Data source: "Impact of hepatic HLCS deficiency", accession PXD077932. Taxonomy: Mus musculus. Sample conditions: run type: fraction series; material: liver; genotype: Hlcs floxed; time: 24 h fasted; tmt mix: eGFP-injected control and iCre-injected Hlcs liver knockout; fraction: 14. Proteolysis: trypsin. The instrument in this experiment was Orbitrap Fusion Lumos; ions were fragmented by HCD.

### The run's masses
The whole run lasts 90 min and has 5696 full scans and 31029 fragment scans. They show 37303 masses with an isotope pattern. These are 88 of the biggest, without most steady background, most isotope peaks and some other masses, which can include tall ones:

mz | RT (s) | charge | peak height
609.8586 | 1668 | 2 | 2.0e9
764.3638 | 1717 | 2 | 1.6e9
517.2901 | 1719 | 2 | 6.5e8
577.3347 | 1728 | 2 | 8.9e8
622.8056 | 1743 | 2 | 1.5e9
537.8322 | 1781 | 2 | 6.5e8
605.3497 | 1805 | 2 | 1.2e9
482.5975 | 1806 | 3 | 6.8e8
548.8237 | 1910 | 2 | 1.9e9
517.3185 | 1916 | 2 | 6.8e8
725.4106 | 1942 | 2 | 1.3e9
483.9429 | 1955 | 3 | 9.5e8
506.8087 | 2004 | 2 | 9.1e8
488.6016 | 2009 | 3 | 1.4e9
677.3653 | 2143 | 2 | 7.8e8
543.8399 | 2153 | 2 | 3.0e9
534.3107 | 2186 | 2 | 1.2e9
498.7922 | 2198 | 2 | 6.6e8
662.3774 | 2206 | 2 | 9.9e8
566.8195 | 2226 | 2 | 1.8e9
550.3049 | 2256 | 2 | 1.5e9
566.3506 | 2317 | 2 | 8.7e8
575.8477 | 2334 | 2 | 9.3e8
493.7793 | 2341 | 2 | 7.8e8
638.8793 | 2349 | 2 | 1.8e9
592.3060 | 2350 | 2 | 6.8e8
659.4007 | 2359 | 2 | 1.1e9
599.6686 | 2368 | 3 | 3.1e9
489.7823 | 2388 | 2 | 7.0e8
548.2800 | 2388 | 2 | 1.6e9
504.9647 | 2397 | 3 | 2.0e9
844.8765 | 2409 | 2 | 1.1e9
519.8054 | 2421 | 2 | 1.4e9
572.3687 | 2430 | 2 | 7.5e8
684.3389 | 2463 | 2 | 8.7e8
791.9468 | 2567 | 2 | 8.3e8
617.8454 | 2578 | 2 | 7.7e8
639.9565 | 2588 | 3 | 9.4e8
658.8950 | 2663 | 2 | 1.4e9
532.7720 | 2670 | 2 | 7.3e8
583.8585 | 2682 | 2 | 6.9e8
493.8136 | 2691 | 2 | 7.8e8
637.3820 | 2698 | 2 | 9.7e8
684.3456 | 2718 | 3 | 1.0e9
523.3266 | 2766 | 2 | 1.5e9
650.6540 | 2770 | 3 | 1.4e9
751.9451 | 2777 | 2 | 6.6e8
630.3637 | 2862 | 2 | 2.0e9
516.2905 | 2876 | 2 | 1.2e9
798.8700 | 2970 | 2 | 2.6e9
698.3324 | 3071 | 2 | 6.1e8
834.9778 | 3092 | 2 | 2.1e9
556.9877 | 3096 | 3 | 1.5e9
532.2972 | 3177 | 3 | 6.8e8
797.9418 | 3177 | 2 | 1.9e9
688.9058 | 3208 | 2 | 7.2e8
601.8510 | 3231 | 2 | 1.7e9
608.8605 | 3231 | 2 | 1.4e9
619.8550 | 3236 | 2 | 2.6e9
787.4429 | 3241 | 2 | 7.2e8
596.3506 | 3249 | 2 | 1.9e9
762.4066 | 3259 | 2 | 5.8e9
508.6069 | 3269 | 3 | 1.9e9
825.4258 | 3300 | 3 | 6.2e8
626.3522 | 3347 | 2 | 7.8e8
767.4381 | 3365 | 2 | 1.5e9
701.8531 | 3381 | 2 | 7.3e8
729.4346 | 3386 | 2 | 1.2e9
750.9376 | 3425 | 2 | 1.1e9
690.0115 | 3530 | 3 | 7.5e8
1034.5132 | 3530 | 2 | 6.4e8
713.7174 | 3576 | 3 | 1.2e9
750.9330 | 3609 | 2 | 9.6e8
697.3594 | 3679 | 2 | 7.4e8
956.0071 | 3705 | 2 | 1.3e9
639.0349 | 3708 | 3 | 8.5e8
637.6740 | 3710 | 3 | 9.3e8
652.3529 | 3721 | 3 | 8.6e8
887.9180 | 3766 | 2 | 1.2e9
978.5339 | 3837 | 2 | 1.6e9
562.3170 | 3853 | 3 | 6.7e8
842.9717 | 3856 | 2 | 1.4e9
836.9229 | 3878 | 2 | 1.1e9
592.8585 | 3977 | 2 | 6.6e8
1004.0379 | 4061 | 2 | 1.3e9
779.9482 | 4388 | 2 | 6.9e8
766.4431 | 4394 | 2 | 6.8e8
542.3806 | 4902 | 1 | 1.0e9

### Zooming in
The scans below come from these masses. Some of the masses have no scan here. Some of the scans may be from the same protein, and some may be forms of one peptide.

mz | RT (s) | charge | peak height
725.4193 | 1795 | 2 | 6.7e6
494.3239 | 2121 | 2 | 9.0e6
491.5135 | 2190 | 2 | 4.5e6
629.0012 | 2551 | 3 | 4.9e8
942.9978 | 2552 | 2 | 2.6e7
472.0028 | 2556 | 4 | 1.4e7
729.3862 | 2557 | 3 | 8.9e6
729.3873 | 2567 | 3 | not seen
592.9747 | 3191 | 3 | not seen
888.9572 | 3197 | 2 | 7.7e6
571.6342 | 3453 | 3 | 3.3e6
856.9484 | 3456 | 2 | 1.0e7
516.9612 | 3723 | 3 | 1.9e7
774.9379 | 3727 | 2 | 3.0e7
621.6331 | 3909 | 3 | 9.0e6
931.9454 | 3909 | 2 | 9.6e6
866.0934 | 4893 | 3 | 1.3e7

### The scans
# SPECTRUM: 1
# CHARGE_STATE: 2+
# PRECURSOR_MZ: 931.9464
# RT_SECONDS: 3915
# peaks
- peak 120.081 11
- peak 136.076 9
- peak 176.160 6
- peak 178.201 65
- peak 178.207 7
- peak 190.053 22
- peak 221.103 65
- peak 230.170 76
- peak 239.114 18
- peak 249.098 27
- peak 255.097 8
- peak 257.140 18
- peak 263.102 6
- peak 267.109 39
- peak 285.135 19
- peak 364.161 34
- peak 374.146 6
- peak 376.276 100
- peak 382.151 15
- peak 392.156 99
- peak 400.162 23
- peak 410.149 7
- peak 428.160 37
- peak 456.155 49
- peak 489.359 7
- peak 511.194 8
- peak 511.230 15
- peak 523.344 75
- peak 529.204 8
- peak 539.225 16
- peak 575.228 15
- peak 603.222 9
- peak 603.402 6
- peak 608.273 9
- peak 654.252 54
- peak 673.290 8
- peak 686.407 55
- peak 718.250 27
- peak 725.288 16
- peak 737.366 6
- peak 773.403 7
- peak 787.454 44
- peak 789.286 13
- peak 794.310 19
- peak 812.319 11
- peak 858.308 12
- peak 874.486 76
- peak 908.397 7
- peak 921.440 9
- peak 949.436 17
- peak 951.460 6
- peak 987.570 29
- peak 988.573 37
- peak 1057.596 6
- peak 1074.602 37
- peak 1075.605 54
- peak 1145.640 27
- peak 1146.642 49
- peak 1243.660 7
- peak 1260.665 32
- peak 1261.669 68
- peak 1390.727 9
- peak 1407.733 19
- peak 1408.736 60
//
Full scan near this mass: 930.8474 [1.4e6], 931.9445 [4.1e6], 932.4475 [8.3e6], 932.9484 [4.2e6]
Assignment: [+42.0106]-M[+15.9949]EHFDASLSTYFK[+229.1629] (99%)
Ions assigned: y1 (376.28) | y2 (523.34) | y3 (686.41) | y4 (787.45) | y5 (874.49) | y6 (987.57) | y7 (1074.60) | y8 (1145.64) | y9 (1260.67) | y10 (1407.73) | b1 (190.05) | b3 (456.16) | b4 (603.22) | b5 (718.25) | b6 (789.29) | b2-CH4SO (255.10) | b3-CH4SO (392.16) | b4-CH4SO (539.23) | b5-CH4SO (654.25) | b6-CH4SO (725.29) | b7-CH4SO (812.32) | b7-H2O (858.31) | a3 (428.16) | a4 (575.23) | int EH-CO (239.11) | int EH-H2O (249.10) | int HF-CO (257.14) | int FD (263.10) | int EH (267.11) | int HF (285.14) | int HFD (400.16) | int EHFD (529.20) | imm. F (120.08) | imm. Y (136.08) | cleaved tag (230.17)

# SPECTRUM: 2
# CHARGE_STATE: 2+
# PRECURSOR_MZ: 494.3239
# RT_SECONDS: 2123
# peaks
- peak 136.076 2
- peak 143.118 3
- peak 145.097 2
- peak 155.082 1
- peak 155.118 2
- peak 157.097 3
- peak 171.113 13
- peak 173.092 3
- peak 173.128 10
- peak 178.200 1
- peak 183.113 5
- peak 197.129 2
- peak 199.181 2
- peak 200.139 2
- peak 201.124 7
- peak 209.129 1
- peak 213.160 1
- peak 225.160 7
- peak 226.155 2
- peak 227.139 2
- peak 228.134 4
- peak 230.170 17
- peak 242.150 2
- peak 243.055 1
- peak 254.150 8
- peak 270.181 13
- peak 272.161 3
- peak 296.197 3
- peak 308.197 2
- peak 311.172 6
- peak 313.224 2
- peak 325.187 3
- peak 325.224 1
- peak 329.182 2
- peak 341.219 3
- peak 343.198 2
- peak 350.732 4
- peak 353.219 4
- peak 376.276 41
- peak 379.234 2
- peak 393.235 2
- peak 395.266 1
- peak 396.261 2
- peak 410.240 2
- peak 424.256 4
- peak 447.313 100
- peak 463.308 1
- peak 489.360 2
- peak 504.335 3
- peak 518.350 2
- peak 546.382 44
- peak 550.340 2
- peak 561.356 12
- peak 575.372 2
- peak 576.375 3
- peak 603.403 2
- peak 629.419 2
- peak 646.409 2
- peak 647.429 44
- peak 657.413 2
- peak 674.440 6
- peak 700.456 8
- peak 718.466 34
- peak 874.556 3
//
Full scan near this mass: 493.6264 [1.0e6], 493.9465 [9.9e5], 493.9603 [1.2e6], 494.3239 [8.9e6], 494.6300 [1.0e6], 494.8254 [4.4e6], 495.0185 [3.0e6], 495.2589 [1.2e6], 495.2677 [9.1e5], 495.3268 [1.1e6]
Assignment: LGVATVAK[+229.1629] (99%)
Ions assigned: y1 (376.28) | y2 (447.31) | y3 (546.38) | y4 (647.43) | y5 (718.47) | y7 (874.56) | b2 (171.11) | b3 (270.18) | b4 (341.22) | y4-H2O (629.42) | y5-H2O (700.46) | y5-H2O 2+ (350.73) | b5-H2O (424.26) | a2 (143.12) | a4 (313.22) | int AT-CO (145.10) | int AT-H2O (155.08) | int GV (157.10) | int AT (173.09) | int TV-CO (173.13) | int TV-H2O (183.11) | int TV (201.12) | int GVA (228.13) | int VAT-H2O (254.15) | int VAT (272.16) | int GVAT (329.18) | int ATVA (343.20) | cleaved tag (230.17)

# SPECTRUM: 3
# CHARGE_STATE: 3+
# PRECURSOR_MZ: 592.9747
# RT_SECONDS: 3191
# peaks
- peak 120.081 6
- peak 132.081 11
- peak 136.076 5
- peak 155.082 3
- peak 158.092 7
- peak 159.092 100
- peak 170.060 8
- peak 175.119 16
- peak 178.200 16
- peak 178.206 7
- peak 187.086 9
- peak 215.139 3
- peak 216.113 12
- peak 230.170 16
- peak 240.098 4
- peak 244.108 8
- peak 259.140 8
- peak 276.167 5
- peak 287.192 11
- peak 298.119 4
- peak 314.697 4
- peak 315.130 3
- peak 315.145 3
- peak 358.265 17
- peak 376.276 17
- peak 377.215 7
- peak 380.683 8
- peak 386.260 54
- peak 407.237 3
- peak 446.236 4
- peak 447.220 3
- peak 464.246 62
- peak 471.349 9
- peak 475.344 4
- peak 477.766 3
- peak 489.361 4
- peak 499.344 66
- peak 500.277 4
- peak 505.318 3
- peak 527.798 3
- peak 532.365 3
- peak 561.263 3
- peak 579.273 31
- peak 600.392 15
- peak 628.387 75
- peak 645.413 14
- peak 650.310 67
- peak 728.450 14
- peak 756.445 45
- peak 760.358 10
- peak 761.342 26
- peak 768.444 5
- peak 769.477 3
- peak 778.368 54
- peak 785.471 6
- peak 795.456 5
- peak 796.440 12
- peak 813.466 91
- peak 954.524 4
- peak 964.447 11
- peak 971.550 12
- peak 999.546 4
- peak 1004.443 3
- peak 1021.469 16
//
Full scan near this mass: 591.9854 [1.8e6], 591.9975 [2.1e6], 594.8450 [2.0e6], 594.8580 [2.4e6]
Assignment: [+229.1629]-GVLEQGWQADSTTR (99%)
Ions assigned: y1 (175.12) | y2 (276.17) | y3 (377.22) | y4 (464.25) | y5 (579.27) | y6 (650.31) | y7 (778.37) | y8 (964.45) | y9 (1021.47) | b1 (287.19) | b2 (386.26) | b3 (499.34) | b4 (628.39) | b5 (756.45) | b6 (813.47) | b7 (999.55) | y1-NH3 (158.09) | y2-NH3 (259.14) | y4-H2O (446.24) | y4-NH3 (447.22) | y5-H2O (561.26) | y7-H2O (760.36) | y7-NH3 (761.34) | y7-H2O 2+ (380.68) | y9-NH3 (1004.44) | b6-H2O (795.46) | b6-NH3 (796.44) | a2 (358.27) | a3 (471.35) | a4 (600.39) | a5 (728.45) | a6 (785.47) | a7 (971.55) | int GW-CO (216.11) | int GW (244.11) | int EQG (315.13) | int WQ (315.15) | imm. W (159.09) | cleaved tag (230.17)

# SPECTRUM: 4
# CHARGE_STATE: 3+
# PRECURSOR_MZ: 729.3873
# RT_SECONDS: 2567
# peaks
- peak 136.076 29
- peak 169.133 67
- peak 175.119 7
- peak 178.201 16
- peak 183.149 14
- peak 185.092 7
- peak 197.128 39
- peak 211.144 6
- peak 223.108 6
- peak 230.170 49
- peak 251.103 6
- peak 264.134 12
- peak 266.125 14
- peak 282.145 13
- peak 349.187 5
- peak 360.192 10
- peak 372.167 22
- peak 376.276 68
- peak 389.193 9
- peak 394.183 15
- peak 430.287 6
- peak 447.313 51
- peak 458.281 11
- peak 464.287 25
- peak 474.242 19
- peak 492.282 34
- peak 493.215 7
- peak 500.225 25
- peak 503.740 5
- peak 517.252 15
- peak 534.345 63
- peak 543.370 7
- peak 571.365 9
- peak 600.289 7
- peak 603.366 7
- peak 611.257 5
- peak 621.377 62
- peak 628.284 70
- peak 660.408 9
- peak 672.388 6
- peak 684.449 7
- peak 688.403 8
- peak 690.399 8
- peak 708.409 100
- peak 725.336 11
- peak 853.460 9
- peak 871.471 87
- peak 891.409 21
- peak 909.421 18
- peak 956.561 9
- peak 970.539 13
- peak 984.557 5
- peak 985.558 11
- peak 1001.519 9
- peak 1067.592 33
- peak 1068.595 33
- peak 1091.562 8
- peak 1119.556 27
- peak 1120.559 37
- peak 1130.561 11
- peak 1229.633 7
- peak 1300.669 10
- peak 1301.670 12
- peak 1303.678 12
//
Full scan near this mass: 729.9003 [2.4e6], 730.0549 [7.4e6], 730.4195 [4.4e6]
Assignment: YAHQQPPSPLPVYSSSAK[+229.1629] (99%)
Ions assigned: y1 (376.28) | y2 (447.31) | y3 (534.35) | y4 (621.38) | y5 (708.41) | y6 (871.47) | y7 (970.54) | y8 (1067.59) | b3 (372.17) | b4 (500.23) | b5 (628.28) | b6 (725.34) | b8 (909.42) | b9 2+ (503.74) | b10 (1119.56) | y2-NH3 (430.29) | y4-H2O (603.37) | y5-H2O (690.40) | y6-H2O (853.46) | b5-NH3 (611.26) | b8-H2O (891.41) | b11-NH3 2+ (600.29) | a10 (1091.56) | int PV-CO (169.13) | int PL-CO (183.15) | int PS (185.09) | int PV (197.13) | int PL (211.14) | int YS-CO (223.11) | int YS (251.10) | int PPS-H2O (264.13) | int HQ (266.13) | int PPS (282.15) | int PVY (360.19) | int HQQ (394.18) | int PPSPL (492.28) | imm. Y (136.08) | cleaved tag (230.17) | y8 M+1 (1068.60) | b10 M+1 (1120.56)

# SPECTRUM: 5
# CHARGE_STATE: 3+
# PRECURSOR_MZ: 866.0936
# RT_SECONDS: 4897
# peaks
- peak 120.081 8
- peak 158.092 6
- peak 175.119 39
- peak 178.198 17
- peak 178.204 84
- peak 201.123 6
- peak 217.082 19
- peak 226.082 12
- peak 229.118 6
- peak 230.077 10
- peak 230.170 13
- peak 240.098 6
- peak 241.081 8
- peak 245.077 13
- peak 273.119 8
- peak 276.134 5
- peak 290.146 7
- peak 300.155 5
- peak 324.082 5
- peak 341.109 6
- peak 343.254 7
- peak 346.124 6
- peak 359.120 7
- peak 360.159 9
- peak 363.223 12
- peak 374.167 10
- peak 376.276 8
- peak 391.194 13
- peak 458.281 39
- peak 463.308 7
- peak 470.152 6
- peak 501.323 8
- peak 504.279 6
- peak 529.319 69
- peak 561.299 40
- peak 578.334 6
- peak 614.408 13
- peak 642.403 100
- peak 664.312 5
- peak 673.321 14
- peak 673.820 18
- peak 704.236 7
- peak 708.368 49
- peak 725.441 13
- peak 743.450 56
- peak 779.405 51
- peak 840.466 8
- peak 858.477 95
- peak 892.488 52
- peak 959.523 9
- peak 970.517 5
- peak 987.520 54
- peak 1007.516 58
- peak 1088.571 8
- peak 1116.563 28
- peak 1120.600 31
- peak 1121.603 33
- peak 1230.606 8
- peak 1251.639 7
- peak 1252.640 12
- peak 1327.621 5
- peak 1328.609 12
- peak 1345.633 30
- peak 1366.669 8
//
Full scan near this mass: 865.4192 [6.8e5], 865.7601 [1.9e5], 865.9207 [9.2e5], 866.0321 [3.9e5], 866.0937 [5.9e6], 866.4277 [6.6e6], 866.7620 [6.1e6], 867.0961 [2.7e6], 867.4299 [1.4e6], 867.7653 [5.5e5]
Assignment: [+229.1629]-LDAITDEENDMLDLAFGLTDR (99%)
Ions assigned: y1 (175.12) | y2 (290.15) | y3 (391.19) | y4 (504.28) | y5 (561.30) | y6 (708.37) | y7 (779.41) | y8 (892.49) | y9 (1007.52) | y10 (1120.60) | y11 (1251.64) | y12 (1366.67) | b1 (343.25) | b2 (458.28) | b3 (529.32) | b4 (642.40) | b5 (743.45) | b6 (858.48) | b7 (987.52) | b8 (1116.56) | b9 (1230.61) | b10 (1345.63) | y1-NH3 (158.09) | y2-NH3 (273.12) | y3-NH3 (374.17) | b5-H2O (725.44) | b6-H2O (840.47) | b10-H2O (1327.62) | b10-NH3 (1328.61) | a3 (501.32) | a4 (614.41) | a7 (959.52) | a8 (1088.57) | int LD-CO (201.12) | int TD (217.08) | int LD (229.12) | int ND (230.08) | int DE (245.08) | int AFG (276.13) | int DAI (300.16) | int END-H2O (341.11) | int TDE (346.12) | int END (359.12) | int DML (360.16) | imm. F (120.08) | cleaved tag (230.17) | y10 M+1 (1121.60)

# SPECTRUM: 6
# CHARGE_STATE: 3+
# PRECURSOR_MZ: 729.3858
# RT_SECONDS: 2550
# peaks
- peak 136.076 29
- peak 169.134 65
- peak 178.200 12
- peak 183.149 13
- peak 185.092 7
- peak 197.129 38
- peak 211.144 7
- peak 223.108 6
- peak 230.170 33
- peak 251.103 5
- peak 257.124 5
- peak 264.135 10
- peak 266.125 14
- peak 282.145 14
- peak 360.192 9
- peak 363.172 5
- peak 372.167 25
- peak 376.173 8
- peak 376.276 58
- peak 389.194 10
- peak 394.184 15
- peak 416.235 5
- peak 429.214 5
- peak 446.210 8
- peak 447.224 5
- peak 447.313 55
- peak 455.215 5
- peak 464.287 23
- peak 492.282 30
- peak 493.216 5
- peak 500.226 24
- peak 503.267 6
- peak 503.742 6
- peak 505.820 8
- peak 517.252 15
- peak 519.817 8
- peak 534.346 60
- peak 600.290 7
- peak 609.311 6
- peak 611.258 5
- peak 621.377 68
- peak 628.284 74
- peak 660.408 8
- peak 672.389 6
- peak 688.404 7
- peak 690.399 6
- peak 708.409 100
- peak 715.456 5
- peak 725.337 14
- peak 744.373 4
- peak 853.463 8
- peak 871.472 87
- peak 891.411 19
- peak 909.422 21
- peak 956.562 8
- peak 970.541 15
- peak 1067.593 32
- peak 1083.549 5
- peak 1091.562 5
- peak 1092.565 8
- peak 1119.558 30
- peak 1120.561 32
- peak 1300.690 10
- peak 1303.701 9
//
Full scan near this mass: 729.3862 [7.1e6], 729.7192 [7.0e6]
The same precursor as scan 4 and at about the same time. The peaks in common include scan 4's y1, y2, y3, y4, y5, y6, y7 and y8.
Assignment: YAHQQPPSPLPVYSSSAK[+229.1629] (99%)
Ions assigned: y1 (376.28) | y2 (447.31) | y3 (534.35) | y4 (621.38) | y5 (708.41) | y6 (871.47) | y7 (970.54) | y8 (1067.59) | b3 (372.17) | b4 (500.23) | b5 (628.28) | b6 (725.34) | b6 2+ (363.17) | b8 (909.42) | b8 2+ (455.22) | b9 2+ (503.74) | b10 (1119.56) | y5-H2O (690.40) | y6-H2O (853.46) | b5-NH3 (611.26) | b8-H2O (891.41) | b8-H2O 2+ (446.21) | b11-NH3 2+ (600.29) | a10 (1091.56) | int PV-CO (169.13) | int PL-CO (183.15) | int PS (185.09) | int PV (197.13) | int PL (211.14) | int YS-CO (223.11) | int YS (251.10) | int QQ (257.12) | int PPS-H2O (264.14) | int HQ (266.13) | int PPS (282.15) | int PVY (360.19) | int HQQ (394.18) | int PVYS (447.22) | int PPSPL (492.28) | imm. Y (136.08) | cleaved tag (230.17) | b10 M+1 (1120.56)

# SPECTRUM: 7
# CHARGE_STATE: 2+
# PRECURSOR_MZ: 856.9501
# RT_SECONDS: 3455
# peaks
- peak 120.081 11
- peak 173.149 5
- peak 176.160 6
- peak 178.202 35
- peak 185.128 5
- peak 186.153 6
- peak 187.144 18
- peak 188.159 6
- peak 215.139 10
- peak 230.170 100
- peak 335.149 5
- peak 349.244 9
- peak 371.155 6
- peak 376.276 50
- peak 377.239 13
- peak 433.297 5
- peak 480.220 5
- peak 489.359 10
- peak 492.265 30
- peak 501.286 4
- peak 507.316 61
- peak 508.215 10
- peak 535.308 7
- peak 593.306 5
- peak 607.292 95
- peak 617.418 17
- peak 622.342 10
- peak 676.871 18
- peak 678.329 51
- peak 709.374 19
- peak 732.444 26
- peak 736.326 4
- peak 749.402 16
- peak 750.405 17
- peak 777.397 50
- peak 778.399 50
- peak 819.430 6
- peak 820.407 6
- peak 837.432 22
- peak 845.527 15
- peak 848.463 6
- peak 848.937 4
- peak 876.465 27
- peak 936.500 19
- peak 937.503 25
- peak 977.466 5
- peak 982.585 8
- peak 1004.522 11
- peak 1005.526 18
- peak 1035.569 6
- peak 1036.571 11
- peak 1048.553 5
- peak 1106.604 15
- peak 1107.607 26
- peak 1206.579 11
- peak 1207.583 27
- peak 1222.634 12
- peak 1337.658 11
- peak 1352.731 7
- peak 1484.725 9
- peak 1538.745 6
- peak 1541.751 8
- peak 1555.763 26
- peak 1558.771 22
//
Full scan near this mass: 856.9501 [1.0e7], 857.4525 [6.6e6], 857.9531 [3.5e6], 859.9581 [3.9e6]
Assignment: [+229.1629]-FDDAVVQSDMK[+229.1629] (99%)
Ions assigned: y1 (376.28) | y2 (507.32) | y3 (622.34) | y4 (709.37) | y5 (837.43) | y6 (936.50) | y7 (1035.57) | y8 (1106.60) | b1 (377.24) | b2 (492.27) | b3 (607.29) | b4 (678.33) | b5 (777.40) | b6 (876.47) | b7 (1004.52) | b9 (1206.58) | y5-H2O (819.43) | y5-NH3 (820.41) | a1 (349.24) | a5 (749.40) | imm. F (120.08) | cleaved tag (230.17) | b5 M+1 (778.40)

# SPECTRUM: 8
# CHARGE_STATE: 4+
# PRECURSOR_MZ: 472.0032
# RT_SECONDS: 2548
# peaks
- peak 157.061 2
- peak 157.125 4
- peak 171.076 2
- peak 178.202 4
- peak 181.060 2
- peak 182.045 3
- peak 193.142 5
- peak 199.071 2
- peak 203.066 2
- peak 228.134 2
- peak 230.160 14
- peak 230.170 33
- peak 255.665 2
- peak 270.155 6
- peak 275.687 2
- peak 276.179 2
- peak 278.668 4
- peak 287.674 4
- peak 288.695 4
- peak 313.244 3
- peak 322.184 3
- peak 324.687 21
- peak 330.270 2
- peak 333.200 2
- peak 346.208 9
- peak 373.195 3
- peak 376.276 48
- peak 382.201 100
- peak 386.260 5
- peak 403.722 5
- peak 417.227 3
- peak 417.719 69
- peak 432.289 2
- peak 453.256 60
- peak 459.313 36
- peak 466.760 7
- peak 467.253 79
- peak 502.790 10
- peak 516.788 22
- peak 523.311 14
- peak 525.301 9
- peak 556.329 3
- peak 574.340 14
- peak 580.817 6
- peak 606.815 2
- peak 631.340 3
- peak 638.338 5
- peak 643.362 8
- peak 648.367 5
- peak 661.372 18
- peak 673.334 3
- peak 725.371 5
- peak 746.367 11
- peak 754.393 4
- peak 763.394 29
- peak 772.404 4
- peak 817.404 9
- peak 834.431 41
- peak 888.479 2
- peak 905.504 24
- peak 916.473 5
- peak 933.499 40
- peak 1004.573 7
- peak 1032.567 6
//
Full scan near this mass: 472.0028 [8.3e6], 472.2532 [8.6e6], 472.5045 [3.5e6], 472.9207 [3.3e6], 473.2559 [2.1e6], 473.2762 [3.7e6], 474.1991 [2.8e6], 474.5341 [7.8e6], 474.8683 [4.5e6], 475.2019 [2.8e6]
Assignment: [+229.1629]-RFDDAVVQSDM[+15.9949]K[+229.1629] (99%)
Ions assigned: y1 (376.28) | y2 (523.31) | y3 (638.34) | y4 (725.37) | b3 (648.37) | b3 2+ (324.69) | b4 (763.39) | b4 2+ (382.20) | b5 (834.43) | b5 2+ (417.72) | b6 (933.50) | b6 2+ (467.25) | b7 (1032.57) | b7 2+ (516.79) | b8 2+ (580.82) | y2-CH4SO (459.31) | y3-CH4SO (574.34) | y4-CH4SO (661.37) | b3-NH3 (631.34) | b4-NH3 (746.37) | b4-H2O 2+ (373.20) | b5-NH3 (817.40) | b6-NH3 (916.47) | b10-NH3 2+ (673.33) | a6 (905.50) | a7 (1004.57) | int SD (203.07) | int VQ (228.13) | cleaved tag (230.17)

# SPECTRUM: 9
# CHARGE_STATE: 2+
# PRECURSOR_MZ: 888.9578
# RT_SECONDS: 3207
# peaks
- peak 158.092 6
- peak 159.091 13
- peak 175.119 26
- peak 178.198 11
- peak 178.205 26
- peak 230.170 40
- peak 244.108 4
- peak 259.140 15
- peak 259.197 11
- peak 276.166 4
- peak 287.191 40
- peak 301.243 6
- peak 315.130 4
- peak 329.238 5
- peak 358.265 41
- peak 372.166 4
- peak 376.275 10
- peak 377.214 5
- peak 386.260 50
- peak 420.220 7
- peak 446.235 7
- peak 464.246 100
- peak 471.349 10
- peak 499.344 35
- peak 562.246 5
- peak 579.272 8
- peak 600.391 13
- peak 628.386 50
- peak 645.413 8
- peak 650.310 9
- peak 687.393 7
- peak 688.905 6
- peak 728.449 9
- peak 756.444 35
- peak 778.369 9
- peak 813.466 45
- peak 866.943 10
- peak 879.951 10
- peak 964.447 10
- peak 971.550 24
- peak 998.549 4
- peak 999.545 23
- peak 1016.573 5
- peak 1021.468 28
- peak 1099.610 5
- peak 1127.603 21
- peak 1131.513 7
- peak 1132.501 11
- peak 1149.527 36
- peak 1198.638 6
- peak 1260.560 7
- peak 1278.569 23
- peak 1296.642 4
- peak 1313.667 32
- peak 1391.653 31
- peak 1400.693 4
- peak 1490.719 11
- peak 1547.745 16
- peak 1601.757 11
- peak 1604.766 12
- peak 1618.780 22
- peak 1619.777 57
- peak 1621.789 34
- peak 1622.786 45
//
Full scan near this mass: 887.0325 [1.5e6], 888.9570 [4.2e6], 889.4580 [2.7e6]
The same neutral mass as scan 3, in a different charge state and at about the same time. The peaks in common include scan 3's y2, y3, y4, y5, y6, y7, y8 and y9.
Assignment: [+229.1629]-GVLEQGWQADSTTR (99%)
Ions assigned: y1 (175.12) | y2 (276.17) | y3 (377.21) | y4 (464.25) | y5 (579.27) | y6 (650.31) | y7 (778.37) | y8 (964.45) | y9 (1021.47) | y10 (1149.53) | y11 (1278.57) | y12 (1391.65) | y13 (1490.72) | b1 (287.19) | b2 (386.26) | b3 (499.34) | b4 (628.39) | b5 (756.44) | b6 (813.47) | b7 (999.55) | b8 (1127.60) | b9 (1198.64) | b10 (1313.67) | b11 (1400.69) | y1-NH3 (158.09) | y2-NH3 (259.14) | y4-H2O (446.24) | y5-NH3 (562.25) | y10-H2O (1131.51) | y10-NH3 (1132.50) | y11-H2O (1260.56) | b10-NH3 (1296.64) | a1 (259.20) | a2 (358.27) | a3 (471.35) | a4 (600.39) | a5 (728.45) | a7 (971.55) | a8 (1099.61) | precursor-H2O 2+ (879.95) | int GW (244.11) | int EQG (315.13) | int QGW (372.17) | imm. W (159.09) | cleaved tag (230.17)

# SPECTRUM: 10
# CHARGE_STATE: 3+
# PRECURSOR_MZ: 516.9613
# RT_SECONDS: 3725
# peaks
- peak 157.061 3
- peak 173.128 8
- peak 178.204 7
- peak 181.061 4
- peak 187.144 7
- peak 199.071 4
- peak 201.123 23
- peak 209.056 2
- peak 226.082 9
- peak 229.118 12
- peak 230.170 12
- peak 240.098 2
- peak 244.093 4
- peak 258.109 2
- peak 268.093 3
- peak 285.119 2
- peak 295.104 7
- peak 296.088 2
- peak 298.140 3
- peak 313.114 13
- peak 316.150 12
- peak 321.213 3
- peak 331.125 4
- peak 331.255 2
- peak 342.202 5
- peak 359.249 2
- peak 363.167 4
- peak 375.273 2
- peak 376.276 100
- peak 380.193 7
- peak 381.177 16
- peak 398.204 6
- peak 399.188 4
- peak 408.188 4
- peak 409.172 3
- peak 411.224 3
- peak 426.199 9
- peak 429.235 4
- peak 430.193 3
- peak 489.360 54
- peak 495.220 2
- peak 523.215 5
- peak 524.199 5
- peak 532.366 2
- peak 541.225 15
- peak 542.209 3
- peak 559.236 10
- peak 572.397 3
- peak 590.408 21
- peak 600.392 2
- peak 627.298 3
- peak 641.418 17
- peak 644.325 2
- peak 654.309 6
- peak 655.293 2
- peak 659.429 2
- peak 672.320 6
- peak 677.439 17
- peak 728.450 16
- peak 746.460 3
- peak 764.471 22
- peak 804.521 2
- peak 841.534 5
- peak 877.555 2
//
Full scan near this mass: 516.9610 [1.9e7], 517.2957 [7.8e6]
Assignment: ENSIDILSSTIK[+229.1629] (99%)
Ions assigned: y1 (376.28) | y2 (489.36) | y3 (590.41) | y4 (677.44) | y5 (764.47) | y6 (877.56) | b2 (244.09) | b3 (331.13) | b5 (559.24) | b6 (672.32) | y1-NH3 (359.25) | y3-H2O (572.40) | y4-H2O (659.43) | y5-H2O (746.46) | b2-H2O (226.08) | b3-H2O (313.11) | b4-H2O (426.20) | b5-H2O (541.23) | b5-NH3 (542.21) | b6-H2O (654.31) | b6-NH3 (655.29) | a6 (644.33) | int SI-CO (173.13) | int SI (201.12) | int ID (229.12) | int SID-H2O (298.14) | int SID (316.15) | int IDI (342.20) | int SIDI (429.24) | int NSID (430.19) | cleaved tag (230.17)

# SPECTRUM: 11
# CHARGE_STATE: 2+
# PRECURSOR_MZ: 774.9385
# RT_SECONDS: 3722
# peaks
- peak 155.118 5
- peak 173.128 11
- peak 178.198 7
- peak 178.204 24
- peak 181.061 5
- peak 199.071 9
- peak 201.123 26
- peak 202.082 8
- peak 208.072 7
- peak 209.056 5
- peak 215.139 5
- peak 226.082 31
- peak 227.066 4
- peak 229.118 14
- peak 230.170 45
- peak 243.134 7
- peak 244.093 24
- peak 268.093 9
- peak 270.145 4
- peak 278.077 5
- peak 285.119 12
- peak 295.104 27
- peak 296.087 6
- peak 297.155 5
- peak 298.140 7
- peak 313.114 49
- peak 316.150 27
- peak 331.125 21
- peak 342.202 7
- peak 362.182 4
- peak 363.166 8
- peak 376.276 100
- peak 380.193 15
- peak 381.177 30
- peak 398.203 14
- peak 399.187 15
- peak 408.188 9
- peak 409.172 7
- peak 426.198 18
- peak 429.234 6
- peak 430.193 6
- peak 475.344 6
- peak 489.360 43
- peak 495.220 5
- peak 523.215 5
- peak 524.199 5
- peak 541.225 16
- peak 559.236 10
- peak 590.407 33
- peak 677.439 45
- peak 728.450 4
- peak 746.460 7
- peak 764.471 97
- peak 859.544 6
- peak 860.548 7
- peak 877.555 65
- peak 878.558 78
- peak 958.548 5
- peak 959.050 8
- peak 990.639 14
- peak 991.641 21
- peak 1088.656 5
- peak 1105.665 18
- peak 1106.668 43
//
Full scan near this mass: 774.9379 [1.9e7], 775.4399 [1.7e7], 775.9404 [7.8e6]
The same neutral mass as scan 10, at another charge and at about the same time. Shared peaks include that scan's b3, b5, y1, y2, y3, y4, y5 and y6.
Assignment: ENSIDILSSTIK[+229.1629] (99%)
Ions assigned: y1 (376.28) | y2 (489.36) | y3 (590.41) | y4 (677.44) | y5 (764.47) | y6 (877.56) | y7 (990.64) | y8 (1105.67) | b2 (244.09) | b3 (331.13) | b5 (559.24) | y5-H2O (746.46) | y6-H2O (859.54) | b2-H2O (226.08) | b2-NH3 (227.07) | b3-H2O (313.11) | b4-H2O (426.20) | b5-H2O (541.23) | int SI-CO (173.13) | int SI (201.12) | int NS (202.08) | int TI (215.14) | int ID (229.12) | int SID-H2O (298.14) | int SID (316.15) | int IDI (342.20) | int SIDI (429.23) | int NSID (430.19) | cleaved tag (230.17)

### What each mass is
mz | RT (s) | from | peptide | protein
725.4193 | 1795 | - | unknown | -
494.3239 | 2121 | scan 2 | LGVATVAK[+229.1629] | Pxn
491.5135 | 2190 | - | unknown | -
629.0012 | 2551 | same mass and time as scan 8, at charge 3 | [+229.1629]-RFDDAVVQSDM[+15.9949]K[+229.1629] | Hspa8
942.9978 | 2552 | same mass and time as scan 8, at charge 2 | [+229.1629]-RFDDAVVQSDM[+15.9949]K[+229.1629] | Hspa8
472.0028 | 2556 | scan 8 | [+229.1629]-RFDDAVVQSDM[+15.9949]K[+229.1629] | Hspa8
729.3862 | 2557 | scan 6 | YAHQQPPSPLPVYSSSAK[+229.1629] | Pxn
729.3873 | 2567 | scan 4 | YAHQQPPSPLPVYSSSAK[+229.1629] | Pxn
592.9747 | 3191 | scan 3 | [+229.1629]-GVLEQGWQADSTTR | Cops8
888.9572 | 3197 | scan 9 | [+229.1629]-GVLEQGWQADSTTR | Cops8
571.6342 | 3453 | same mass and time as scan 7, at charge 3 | [+229.1629]-FDDAVVQSDMK[+229.1629] | Hspa8
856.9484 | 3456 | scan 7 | [+229.1629]-FDDAVVQSDMK[+229.1629] | Hspa8
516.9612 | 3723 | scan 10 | ENSIDILSSTIK[+229.1629] | Czib
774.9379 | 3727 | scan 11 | ENSIDILSSTIK[+229.1629] | Czib
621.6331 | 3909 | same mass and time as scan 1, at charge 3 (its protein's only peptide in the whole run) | [+42.0106]-M[+15.9949]EHFDASLSTYFK[+229.1629] | Elovl5 (rests on one peptide)
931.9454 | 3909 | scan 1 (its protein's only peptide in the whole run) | [+42.0106]-M[+15.9949]EHFDASLSTYFK[+229.1629] | Elovl5 (rests on one peptide)
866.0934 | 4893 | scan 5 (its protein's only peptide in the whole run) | [+229.1629]-LDAITDEENDMLDLAFGLTDR | Fdx1 (rests on one peptide)

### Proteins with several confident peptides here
- Scans 2, 4 and 6: 2 peptides of Paxillin (Pxn, Q8VI36). These scans cover residues 76-93 and 348-355 of its 591 residues.
- Scans 7 and 8: 2 peptides of Heat shock cognate 71 kDa protein (Hspa8, P63017). These scans cover residues 77-88 of its 646 residues.